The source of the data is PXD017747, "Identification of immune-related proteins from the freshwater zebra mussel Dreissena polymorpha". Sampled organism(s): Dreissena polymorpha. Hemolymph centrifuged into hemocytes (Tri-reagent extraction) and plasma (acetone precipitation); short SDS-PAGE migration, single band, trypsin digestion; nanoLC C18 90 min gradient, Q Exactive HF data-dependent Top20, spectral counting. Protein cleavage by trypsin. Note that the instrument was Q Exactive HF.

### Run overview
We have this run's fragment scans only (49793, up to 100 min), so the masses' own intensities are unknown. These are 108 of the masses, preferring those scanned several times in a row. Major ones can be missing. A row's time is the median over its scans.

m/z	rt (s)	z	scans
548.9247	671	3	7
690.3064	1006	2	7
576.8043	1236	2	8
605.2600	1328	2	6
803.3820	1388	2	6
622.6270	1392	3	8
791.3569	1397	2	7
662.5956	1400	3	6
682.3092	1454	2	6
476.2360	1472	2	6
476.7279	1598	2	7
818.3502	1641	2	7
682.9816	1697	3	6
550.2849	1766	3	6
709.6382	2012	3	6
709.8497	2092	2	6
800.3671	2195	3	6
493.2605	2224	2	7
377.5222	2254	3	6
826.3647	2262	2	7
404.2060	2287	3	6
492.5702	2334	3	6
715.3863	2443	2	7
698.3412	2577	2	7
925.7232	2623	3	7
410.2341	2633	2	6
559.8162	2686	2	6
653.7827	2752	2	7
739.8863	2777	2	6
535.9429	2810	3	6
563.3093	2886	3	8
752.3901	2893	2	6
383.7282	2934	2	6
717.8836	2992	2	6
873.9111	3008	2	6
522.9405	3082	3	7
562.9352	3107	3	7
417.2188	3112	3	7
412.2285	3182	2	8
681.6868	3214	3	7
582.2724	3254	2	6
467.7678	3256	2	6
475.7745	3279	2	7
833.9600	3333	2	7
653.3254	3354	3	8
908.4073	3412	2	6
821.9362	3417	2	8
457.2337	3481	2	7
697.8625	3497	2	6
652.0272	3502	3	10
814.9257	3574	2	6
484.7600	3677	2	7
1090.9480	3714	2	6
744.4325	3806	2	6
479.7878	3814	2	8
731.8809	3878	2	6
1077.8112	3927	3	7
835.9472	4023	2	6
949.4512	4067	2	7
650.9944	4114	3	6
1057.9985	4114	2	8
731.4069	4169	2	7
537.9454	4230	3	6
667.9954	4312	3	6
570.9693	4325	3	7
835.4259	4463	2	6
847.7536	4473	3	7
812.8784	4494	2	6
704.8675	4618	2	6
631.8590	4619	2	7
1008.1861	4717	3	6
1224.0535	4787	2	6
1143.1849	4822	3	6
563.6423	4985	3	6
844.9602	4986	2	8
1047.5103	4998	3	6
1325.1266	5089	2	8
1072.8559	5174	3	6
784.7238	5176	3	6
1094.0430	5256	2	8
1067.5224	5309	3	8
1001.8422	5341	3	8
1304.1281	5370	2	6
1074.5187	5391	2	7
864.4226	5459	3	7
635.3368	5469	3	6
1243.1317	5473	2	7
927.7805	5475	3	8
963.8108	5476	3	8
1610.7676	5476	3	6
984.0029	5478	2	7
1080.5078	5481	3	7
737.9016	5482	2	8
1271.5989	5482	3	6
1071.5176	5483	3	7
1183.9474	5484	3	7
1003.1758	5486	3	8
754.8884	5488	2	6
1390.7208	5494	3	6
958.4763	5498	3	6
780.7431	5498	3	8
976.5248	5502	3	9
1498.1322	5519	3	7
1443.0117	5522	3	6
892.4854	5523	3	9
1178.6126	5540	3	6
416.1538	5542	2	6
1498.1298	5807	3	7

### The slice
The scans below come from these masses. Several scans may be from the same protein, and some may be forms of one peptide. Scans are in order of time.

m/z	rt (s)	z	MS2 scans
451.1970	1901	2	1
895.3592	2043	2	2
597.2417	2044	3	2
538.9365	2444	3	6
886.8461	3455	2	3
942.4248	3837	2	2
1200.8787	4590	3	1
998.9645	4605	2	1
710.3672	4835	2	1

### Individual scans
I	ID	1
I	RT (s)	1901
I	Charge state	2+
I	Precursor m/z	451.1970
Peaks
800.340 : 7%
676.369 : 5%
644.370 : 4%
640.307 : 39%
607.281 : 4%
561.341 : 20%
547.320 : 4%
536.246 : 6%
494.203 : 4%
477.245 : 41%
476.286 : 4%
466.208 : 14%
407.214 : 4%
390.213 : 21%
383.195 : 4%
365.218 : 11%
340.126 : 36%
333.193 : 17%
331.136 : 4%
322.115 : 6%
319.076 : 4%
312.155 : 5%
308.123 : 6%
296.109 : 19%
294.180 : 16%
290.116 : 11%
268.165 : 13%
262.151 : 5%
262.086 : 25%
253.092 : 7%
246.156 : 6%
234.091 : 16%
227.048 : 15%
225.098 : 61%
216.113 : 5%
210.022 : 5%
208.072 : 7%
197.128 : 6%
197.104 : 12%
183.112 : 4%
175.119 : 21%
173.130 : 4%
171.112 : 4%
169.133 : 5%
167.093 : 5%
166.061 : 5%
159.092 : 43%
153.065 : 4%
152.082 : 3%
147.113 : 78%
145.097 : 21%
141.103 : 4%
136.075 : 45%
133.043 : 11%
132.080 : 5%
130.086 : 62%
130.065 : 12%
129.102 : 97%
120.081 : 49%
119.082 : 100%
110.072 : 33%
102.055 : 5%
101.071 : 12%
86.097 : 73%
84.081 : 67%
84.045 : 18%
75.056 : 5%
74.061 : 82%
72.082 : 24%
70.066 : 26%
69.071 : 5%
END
Likeliest peptide: TC(+57.02)YSGWK (prob. 99%)
Ion assignments:
147.113  y1
333.193  y2
390.213  y3
477.245  y4
640.307  y5
800.340  y6
262.086  b2
129.102  y1-H2O
130.086  y1-NH3
74.061  a1
234.091  a2
290.116  internal YSG-H2O
308.123  internal YSG
494.203  internal YSGW
84.081  immonium K-NH3
133.043  immonium C(cam)
136.075  immonium Y
159.092  immonium W

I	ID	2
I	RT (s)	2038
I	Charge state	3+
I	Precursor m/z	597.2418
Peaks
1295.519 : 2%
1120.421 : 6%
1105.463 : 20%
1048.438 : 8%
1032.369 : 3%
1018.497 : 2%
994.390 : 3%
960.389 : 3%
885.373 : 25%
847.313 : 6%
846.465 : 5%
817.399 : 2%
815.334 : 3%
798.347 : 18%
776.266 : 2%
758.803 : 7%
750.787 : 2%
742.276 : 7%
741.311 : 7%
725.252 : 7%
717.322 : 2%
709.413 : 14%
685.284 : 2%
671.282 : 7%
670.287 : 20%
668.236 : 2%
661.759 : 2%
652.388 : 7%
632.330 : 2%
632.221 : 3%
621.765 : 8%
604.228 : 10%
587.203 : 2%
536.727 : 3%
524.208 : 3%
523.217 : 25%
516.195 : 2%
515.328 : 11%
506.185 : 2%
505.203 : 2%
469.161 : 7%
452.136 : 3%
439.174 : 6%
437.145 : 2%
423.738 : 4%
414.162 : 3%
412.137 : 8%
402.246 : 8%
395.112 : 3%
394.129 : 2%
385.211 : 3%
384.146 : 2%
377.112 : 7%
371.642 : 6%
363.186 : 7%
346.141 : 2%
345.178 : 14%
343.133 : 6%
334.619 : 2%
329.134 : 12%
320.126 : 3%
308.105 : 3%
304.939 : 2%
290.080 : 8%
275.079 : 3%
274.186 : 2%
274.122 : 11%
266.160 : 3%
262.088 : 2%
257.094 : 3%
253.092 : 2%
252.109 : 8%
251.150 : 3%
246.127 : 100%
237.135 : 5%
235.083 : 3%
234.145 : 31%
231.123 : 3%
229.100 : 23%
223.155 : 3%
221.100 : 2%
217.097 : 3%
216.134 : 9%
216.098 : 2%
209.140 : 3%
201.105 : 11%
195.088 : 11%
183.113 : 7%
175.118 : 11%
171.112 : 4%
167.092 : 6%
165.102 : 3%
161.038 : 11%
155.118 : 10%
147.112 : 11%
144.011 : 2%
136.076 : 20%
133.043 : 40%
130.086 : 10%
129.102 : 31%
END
Likeliest peptide: C(+57.02)LC(+57.02)NHGYSGAFC(+57.02)ESK (prob. 99%)
Ion assignments:
147.112  y1
234.145  y2
363.186  y3
523.217  y4
670.287  y5
798.347  y7
885.373  y8
1048.438  y9
1105.463  y10
621.765  y11²⁺
758.803  y13²⁺
815.334  y14²⁺
274.122  b2
343.133  b5²⁺
742.276  b6
371.642  b6²⁺
1120.421  b10
129.102  y1-H2O
130.086  y1-NH3
216.134  y2-H2O
345.178  y3-H2O
505.203  y4-H2O
506.185  y4-NH3
668.236  b5-NH3
334.619  b5-NH3²⁺
725.252  b6-NH3
1032.369  b9-NH3
516.195  b9-H2O²⁺
133.043  a1
246.127  a2
167.092  internal HG-CO
195.088  internal HG
216.098  internal SGA
252.109  internal NH
262.088  internal C(+57.02)E-CO
275.079  internal C(+57.02)N
290.080  internal C(+57.02)E
308.105  internal FC(+57.02)
377.112  internal C(+57.02)ES
412.137  internal C(+57.02)NH
469.161  internal C(+57.02)NHG
136.076  immonium Y

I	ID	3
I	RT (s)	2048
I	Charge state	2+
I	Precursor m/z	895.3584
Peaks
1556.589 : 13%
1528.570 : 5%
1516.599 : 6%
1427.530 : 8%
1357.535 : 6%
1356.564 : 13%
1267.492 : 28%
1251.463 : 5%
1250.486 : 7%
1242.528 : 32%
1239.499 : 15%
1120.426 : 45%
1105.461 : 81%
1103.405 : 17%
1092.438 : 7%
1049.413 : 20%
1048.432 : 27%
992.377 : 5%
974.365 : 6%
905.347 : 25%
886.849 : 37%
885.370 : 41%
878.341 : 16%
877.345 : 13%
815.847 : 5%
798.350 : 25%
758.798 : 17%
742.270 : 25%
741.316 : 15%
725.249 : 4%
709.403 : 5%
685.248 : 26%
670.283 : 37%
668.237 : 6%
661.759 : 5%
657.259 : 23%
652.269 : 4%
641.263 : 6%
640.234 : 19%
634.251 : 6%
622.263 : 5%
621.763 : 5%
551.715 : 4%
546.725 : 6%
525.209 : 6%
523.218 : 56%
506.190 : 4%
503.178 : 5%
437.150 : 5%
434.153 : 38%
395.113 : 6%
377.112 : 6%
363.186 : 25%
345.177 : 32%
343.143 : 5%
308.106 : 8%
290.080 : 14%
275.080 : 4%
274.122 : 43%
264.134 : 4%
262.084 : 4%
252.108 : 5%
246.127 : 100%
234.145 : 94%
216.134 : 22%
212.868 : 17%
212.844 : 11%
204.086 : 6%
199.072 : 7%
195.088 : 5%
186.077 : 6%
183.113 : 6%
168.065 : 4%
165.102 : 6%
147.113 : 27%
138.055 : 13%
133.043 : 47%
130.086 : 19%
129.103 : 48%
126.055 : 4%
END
Same neutral mass as scan 2, in a different charge state and at about the same time. The peaks in common include scan 2's y4, y5, y7, y8, y9, y10, y11²⁺ and y13²⁺.
Likeliest peptide: C(+57.02)LC(+57.02)NHGYSGAFC(+57.02)ESK (prob. 99%)
Ion assignments:
147.113  y1
234.145  y2
363.186  y3
523.218  y4
670.283  y5
741.316  y6
798.350  y7
885.370  y8
1048.432  y9
1105.461  y10
1242.528  y11
621.763  y11²⁺
1356.564  y12
1516.599  y13
758.798  y13²⁺
274.122  b2
434.153  b3
685.248  b5
742.270  b6
905.347  b7
992.377  b8
1049.413  b9
525.209  b9²⁺
1120.426  b10
1267.492  b11
634.251  b11²⁺
1427.530  b12
1556.589  b13
129.103  y1-H2O
130.086  y1-NH3
216.134  y2-H2O
345.177  y3-H2O
506.190  y4-NH3
652.269  y5-H2O
668.237  b5-NH3
725.249  b6-NH3
974.365  b8-H2O
1103.405  b10-NH3
551.715  b10-H2O²⁺
1250.486  b11-NH3
133.043  a1
246.127  a2
657.259  a5
877.345  a7
1092.438  a10
1239.499  a11
1528.570  a13
886.849  precursor-NH3²⁺
195.088  internal HG
252.108  internal NH
262.084  internal C(+57.02)E-CO
275.080  internal C(+57.02)N
290.080  internal C(+57.02)E
308.106  internal FC(+57.02)
377.112  internal C(+57.02)ES
437.150  internal FC(+57.02)E
622.263  y11²⁺ iso1

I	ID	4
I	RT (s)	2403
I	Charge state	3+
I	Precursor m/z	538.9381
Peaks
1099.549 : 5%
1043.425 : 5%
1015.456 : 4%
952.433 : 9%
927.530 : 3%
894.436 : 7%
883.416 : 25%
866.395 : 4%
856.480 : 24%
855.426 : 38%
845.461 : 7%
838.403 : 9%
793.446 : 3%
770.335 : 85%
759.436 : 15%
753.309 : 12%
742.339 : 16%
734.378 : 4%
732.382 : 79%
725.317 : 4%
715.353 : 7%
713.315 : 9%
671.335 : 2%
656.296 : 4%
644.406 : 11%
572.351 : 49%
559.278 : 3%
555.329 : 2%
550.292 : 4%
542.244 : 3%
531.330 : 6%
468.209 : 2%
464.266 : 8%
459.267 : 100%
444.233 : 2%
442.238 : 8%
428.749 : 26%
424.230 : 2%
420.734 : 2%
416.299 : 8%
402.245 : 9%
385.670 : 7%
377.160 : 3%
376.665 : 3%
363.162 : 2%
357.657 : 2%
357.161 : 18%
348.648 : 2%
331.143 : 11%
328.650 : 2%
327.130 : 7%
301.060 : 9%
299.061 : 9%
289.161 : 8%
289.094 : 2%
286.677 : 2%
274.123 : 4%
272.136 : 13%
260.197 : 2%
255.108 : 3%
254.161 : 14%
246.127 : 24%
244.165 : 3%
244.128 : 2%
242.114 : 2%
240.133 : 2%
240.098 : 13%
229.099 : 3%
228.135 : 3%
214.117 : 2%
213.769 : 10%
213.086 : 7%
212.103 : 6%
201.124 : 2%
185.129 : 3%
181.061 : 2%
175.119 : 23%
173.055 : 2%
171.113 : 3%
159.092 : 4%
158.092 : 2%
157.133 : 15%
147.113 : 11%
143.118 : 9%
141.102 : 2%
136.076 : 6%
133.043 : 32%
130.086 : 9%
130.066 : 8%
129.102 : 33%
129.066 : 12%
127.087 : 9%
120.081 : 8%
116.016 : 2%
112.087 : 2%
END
Likeliest peptide: RPC(+57.02)QNGGIC(+57.02)LGLNR (prob. 99%)
Ion assignments:
175.119  y1
289.161  y2
402.245  y3
459.267  y4
572.351  y5
286.677  y5²⁺
732.382  y6
845.461  y7
254.161  b2
542.244  b4
656.296  b5
328.650  b5²⁺
713.315  b6
357.161  b6²⁺
770.335  b7
385.670  b7²⁺
883.416  b8
158.092  y1-NH3
272.136  y2-NH3
442.238  y4-NH3
555.329  y5-NH3
715.353  y6-NH3
348.648  b6-NH3²⁺
753.309  b7-NH3
376.665  b7-H2O²⁺
377.160  b7-NH3²⁺
866.395  b8-NH3
742.339  a7
855.426  a8
143.118  internal GI-CO
171.113  internal GI
228.135  internal LN
246.127  internal IC(+57.02)-CO
274.123  internal IC(+57.02)
289.094  internal C(+57.02)Q
331.143  internal GIC(+57.02)
112.087  immonium R-NH3
133.043  immonium C(cam)

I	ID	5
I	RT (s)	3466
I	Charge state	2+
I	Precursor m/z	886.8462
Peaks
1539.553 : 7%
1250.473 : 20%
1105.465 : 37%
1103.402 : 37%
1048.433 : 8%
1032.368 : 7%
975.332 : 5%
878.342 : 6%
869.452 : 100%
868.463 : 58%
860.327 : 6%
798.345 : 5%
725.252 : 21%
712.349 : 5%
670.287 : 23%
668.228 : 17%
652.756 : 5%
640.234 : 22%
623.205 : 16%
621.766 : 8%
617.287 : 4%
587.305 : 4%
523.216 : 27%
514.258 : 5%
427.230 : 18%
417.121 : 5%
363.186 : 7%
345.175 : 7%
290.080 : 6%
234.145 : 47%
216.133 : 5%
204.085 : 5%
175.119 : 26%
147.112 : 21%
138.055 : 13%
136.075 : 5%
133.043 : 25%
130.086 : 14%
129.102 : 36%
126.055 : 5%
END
Compared with scan 3, this peptide measures about 17.02 Da lighter. Recurring here: that scan's y2, y3, y4, y5, y7, y9, y10 and y11²⁺. Moved by the same mass: that scan's b3 to 417.121, b5 to 668.228, b6 to 725.252, b8 to 975.332, b9 to 1032.368.
Likeliest peptide: C(+39.99)LC(+57.02)NHGYSGAFC(+57.02)ESK (prob. 75%); anything else (prob. 25%)
Ion assignments:
147.112  y1
234.145  y2
363.186  y3
523.216  y4
670.287  y5
798.345  y7
1048.433  y9
1105.465  y10
621.766  y11²⁺
417.121  b3
668.228  b5
725.252  b6
975.332  b8
1032.368  b9
1103.402  b10
1250.473  b11
1539.553  b13
129.102  y1-H2O
130.086  y1-NH3
216.133  y2-H2O
345.175  y3-H2O
640.234  a5
878.342  precursor-NH3²⁺
290.080  internal C(+57.02)E
133.043  immonium C(cam)
136.075  immonium Y

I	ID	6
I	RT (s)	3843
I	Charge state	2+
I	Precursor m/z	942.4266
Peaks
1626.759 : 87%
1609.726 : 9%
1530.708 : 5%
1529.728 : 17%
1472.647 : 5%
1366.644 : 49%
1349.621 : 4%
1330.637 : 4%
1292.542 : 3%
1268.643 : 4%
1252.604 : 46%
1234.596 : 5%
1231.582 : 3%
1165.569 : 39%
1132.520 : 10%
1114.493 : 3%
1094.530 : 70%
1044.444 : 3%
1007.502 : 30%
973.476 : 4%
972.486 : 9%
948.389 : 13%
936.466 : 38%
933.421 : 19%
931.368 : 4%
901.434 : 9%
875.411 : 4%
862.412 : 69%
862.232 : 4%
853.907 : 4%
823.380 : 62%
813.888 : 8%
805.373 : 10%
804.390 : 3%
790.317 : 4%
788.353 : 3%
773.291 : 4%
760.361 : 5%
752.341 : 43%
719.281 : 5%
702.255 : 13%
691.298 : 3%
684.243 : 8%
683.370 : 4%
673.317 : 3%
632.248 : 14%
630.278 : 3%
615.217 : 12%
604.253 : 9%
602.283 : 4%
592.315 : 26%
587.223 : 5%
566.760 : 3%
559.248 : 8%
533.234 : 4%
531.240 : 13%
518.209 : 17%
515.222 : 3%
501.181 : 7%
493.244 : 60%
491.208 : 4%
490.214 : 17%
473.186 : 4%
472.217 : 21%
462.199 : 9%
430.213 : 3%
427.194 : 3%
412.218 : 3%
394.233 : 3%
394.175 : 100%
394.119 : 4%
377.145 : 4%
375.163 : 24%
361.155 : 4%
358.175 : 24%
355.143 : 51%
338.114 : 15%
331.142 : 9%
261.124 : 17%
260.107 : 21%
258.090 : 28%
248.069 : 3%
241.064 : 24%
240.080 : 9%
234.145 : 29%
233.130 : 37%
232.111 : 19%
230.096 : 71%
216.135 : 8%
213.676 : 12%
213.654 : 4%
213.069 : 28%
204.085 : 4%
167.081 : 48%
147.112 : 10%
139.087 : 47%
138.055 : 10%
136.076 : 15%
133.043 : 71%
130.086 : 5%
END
Likeliest peptide: C(+57.02)PPYNSASALAC(+57.02)VVC(+57.02)SK (prob. 99%)
Ion assignments:
147.112  y1
234.145  y2
394.175  y3
493.244  y4
592.315  y5
752.341  y6
823.380  y7
936.466  y8
1007.502  y9
1094.530  y10
1165.569  y11
1252.604  y12
1366.644  y13
1626.759  y15
813.888  y15²⁺
862.412  y16²⁺
258.090  b2
355.143  b3
518.209  b4
632.248  b5
719.281  b6
790.317  b7
948.389  b9
1132.520  b11
1292.542  b12
130.086  y1-NH3
216.135  y2-H2O
377.145  y3-NH3
805.373  y7-H2O
1234.596  y12-H2O
1349.621  y13-NH3
1609.726  y15-NH3
853.907  y16-NH3²⁺
240.080  b2-H2O
615.217  b5-NH3
702.255  b6-NH3
773.291  b7-NH3
931.368  b9-NH3
1044.444  b10-NH3
1114.493  b11-H2O
133.043  a1
230.096  a2
490.214  a4
604.253  a5
933.421  precursor-H2O²⁺
232.111  internal C(+57.02)V-CO
233.130  internal PY-CO
248.069  internal C(+57.02)S
260.107  internal C(+57.02)V
261.124  internal PY
331.142  internal AC(+57.02)V
358.175  internal PPY
375.163  internal PYN
430.213  internal AC(+57.02)VV
462.199  internal PYNS
472.217  internal PPYN
533.234  internal PYNSA
559.248  internal PPYNS
136.076  immonium Y

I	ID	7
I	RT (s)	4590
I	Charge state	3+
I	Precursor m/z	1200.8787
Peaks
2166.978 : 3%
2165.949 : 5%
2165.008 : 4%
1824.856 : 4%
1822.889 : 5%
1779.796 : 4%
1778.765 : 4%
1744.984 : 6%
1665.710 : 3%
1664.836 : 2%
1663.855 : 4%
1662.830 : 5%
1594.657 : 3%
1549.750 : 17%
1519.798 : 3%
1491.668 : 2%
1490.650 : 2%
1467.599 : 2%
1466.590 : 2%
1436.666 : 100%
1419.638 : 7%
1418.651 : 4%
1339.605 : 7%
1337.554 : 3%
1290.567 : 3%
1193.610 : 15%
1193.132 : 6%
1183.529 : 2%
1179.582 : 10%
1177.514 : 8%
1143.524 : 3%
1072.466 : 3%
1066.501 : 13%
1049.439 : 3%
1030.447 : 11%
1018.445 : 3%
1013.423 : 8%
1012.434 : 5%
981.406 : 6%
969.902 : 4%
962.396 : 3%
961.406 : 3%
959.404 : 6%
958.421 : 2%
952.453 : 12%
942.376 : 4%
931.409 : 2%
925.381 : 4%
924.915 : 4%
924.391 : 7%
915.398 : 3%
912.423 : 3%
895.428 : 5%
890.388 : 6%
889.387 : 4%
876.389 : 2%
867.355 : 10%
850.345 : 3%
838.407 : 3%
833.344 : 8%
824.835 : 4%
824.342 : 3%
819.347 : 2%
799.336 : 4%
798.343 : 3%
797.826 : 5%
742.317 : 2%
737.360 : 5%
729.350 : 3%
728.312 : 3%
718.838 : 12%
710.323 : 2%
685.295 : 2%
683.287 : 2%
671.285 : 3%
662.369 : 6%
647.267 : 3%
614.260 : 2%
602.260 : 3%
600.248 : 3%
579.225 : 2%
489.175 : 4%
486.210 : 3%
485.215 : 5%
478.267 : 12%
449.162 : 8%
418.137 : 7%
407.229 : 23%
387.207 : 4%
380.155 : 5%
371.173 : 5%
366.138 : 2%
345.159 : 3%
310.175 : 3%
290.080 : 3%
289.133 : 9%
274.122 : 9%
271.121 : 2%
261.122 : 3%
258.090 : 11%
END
Likeliest peptide: C(+57.02)KC(+57.02)PTGYGGPVC(+57.02)EQALC(+57.02)ILPC(+57.02)LNGGTC(+57.02)VAPYK (prob. 99%)
Ion assignments:
310.175  y2
407.229  y3
478.267  y4
737.360  y6
838.407  y7
895.428  y8
952.453  y9
1066.501  y10
1179.582  y11
1339.605  y12
1436.666  y13
718.838  y13²⁺
1549.750  y14
1662.830  y15
1822.889  y16
289.133  b2
449.162  b3
647.267  b5
867.355  b7
981.406  b9
1177.514  b11
1337.554  b12
1466.590  b13
1594.657  b14
797.826  b14²⁺
1665.710  b15
833.344  b15²⁺
1778.765  b16
969.902  b17²⁺
1418.651  y13-H2O
1419.638  y13-NH3
710.323  y13-NH3²⁺
271.121  b2-H2O
824.342  b15-H2O²⁺
824.835  b15-NH3²⁺
961.406  b17-NH3²⁺
258.090  internal C(+57.02)P
261.122  internal PY
274.122  internal LC(+57.02)
290.080  internal C(+57.02)E
345.159  internal ALC(+57.02)
371.173  internal LPC(+57.02)
387.207  internal LC(+57.02)I
418.137  internal C(+57.02)EQ
485.215  internal PC(+57.02)LN
489.175  internal C(+57.02)EQA
614.260  internal PVC(+57.02)EQ
685.295  internal PVC(+57.02)EQA
1467.599  b13 iso1

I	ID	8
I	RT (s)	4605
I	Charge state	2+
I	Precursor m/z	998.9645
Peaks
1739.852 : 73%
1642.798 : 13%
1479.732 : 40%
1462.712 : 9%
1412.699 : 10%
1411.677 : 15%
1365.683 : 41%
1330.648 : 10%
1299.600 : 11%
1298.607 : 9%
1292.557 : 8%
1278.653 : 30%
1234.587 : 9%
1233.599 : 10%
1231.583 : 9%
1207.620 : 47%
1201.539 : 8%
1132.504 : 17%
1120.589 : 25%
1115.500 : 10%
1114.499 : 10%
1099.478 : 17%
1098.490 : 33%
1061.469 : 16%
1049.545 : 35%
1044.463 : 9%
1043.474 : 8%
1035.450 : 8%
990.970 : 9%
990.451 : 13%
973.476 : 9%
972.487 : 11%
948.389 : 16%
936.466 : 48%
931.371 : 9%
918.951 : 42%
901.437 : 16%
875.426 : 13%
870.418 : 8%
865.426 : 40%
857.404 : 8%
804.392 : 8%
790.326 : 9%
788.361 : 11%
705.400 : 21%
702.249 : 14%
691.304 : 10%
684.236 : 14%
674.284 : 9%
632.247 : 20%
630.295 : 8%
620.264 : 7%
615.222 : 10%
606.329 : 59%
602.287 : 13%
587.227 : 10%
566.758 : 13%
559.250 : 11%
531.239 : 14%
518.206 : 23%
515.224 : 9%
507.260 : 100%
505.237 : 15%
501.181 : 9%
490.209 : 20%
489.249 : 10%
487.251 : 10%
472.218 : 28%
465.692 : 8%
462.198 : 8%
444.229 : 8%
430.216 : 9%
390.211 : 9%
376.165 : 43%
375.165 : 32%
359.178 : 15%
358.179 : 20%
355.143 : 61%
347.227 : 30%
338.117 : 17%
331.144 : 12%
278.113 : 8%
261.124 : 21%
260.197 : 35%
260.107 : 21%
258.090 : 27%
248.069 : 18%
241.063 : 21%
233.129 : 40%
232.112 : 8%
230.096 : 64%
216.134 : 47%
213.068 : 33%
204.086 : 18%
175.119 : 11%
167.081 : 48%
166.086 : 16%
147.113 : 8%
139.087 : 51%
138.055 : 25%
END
Against scan 6, the neutral mass is about 113.08 Da heavier. Recurring here: that scan's b2, b3, b4, b5, b7, b9, b11 and b12. Shifted by that mass: scan 6's y2 to 347.227 (y3 here), y3 to 507.260 (y4 here), y4 to 606.329 (y5 here), y5 to 705.400 (y6 here), y6 to 865.426 (y7 here).
Likeliest peptide: C(+57.02)PPYNSASALAC(+57.02)VVC(+57.02)SKI (prob. 99%)
Ion assignments:
260.197  y2
347.227  y3
507.260  y4
606.329  y5
705.400  y6
865.426  y7
936.466  y8
1049.545  y9
1120.589  y10
1207.620  y11
1278.653  y12
1365.683  y13
1479.732  y14
1642.798  y15
1739.852  y16
870.418  y16²⁺
918.951  y17²⁺
258.090  b2
355.143  b3
518.206  b4
632.247  b5
790.326  b7
948.389  b9
1061.469  b10
1132.504  b11
1292.557  b12
489.249  y4-H2O
1462.712  y14-NH3
615.222  b5-NH3
702.249  b6-NH3
931.371  b9-NH3
1043.474  b10-H2O
1044.463  b10-NH3
1114.499  b11-H2O
1115.500  b11-NH3
230.096  a2
490.209  a4
990.451  precursor-NH3²⁺
216.134  internal SK
232.112  internal C(+57.02)V-CO
233.129  internal PY-CO
248.069  internal C(+57.02)S
260.107  internal C(+57.02)V
261.124  internal PY
278.113  internal YN
331.144  internal AC(+57.02)V
358.179  internal PPY
359.178  internal C(+57.02)VV
375.165  internal PYN
376.165  internal C(+57.02)SK
444.229  internal LAC(+57.02)V
462.198  internal PYNS
472.218  internal PPYN
559.250  internal PPYNS
620.264  internal PYNSAS

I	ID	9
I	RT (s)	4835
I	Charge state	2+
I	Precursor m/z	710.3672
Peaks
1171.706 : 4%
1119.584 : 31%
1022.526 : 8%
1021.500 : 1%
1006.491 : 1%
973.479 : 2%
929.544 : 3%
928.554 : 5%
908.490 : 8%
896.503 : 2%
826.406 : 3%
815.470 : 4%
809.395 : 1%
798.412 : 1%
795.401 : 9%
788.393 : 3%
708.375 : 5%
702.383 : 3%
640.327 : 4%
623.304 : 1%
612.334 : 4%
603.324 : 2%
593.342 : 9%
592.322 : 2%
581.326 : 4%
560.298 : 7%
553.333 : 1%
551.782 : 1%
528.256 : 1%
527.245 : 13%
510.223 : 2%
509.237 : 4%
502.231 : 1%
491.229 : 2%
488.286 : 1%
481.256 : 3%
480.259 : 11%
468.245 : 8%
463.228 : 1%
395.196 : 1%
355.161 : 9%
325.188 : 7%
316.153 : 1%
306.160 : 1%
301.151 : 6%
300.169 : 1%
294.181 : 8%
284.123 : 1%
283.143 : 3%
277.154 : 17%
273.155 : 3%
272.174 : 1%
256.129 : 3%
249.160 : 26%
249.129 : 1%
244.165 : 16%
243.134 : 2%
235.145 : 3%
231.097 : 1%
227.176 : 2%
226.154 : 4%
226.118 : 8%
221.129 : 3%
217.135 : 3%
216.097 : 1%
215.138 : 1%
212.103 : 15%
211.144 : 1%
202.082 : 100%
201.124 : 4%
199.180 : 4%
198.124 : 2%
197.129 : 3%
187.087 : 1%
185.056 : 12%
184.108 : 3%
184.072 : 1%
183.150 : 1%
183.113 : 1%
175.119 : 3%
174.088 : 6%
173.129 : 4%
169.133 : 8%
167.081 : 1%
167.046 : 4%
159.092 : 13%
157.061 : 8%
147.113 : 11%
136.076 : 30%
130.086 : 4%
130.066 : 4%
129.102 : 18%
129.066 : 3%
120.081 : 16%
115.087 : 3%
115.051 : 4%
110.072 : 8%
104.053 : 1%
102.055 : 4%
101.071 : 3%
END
Likeliest peptide: SNVPNLSDIWFK (prob. 75%); anything else (prob. 25%)
Ion assignments:
147.113  y1
294.181  y2
480.259  y3
593.342  y4
708.375  y5
795.401  y6
908.490  y7
1022.526  y8
1119.584  y9
560.298  y9²⁺
202.082  b2
301.151  b3
129.102  y1-H2O
130.086  y1-NH3
277.154  y2-NH3
463.228  y3-NH3
551.782  y9-NH3²⁺
184.072  b2-H2O
185.056  b2-NH3
283.143  b3-H2O
284.123  b3-NH3
174.088  a2
273.155  a3
169.133  internal VP-CO
173.129  internal LS-CO
183.113  internal LS-H2O
184.108  internal PN-CO
197.129  internal VP
201.124  internal LS
212.103  internal PN
272.174  internal IW-CO
300.169  internal IW
316.153  internal LSD
325.188  internal PNL
502.231  internal SDIW
527.245  internal PNLSD
640.327  internal PNLSDI
120.081  immonium F
159.092  immonium W

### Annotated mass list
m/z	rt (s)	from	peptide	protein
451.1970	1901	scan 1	TC(+57.02)YSGWK	Uncharacterized protein (A0A9D4LA69)
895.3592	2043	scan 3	C(+57.02)LC(+57.02)NHGYSGAFC(+57.02)ESK	Sushi, von Willebrand factor type A, EGF and pentraxin domain-containing protein 1 (A0A9D3Y9T2)
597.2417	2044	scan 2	C(+57.02)LC(+57.02)NHGYSGAFC(+57.02)ESK	Sushi, von Willebrand factor type A, EGF and pentraxin domain-containing protein 1 (A0A9D3Y9T2)
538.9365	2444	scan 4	RPC(+57.02)QNGGIC(+57.02)LGLNR	Sushi, von Willebrand factor type A, EGF and pentraxin domain-containing protein 1 (A0A9D3Y9T2)
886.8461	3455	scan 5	C(+39.99)LC(+57.02)NHGYSGAFC(+57.02)ESK (uncertain)	Sushi, von Willebrand factor type A, EGF and pentraxin domain-containing protein 1 (A0A9D3Y9T2), if the peptide is right
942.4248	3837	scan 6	C(+57.02)PPYNSASALAC(+57.02)VVC(+57.02)SK	Uncharacterized protein (A0A9D4LA69)
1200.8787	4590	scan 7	C(+57.02)KC(+57.02)PTGYGGPVC(+57.02)EQALC(+57.02)ILPC(+57.02)LNGGTC(+57.02)VAPYK	Sushi, von Willebrand factor type A, EGF and pentraxin domain-containing protein 1 (A0A9D3Y9T2)
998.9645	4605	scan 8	C(+57.02)PPYNSASALAC(+57.02)VVC(+57.02)SKI	Uncharacterized protein (A0A9D4LA69)
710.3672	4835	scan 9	SNVPNLSDIWFK (uncertain)	-

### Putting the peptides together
- Scans 1, 6 and 8: 3 peptides of Uncharacterized protein (DPMN_096613, A0A9D4LA69). These scans cover residues 145-151 and 206-223 of its 223 residues.
- Scans 2, 3, 4 and 7: 3 peptides of Sushi, von Willebrand factor type A, EGF and pentraxin domain-containing protein 1 (DPMN_082738, A0A9D3Y9T2). These scans cover residues 3566-3611 and 3644-3658 of its 3661 residues. Scan 5 may belong here too.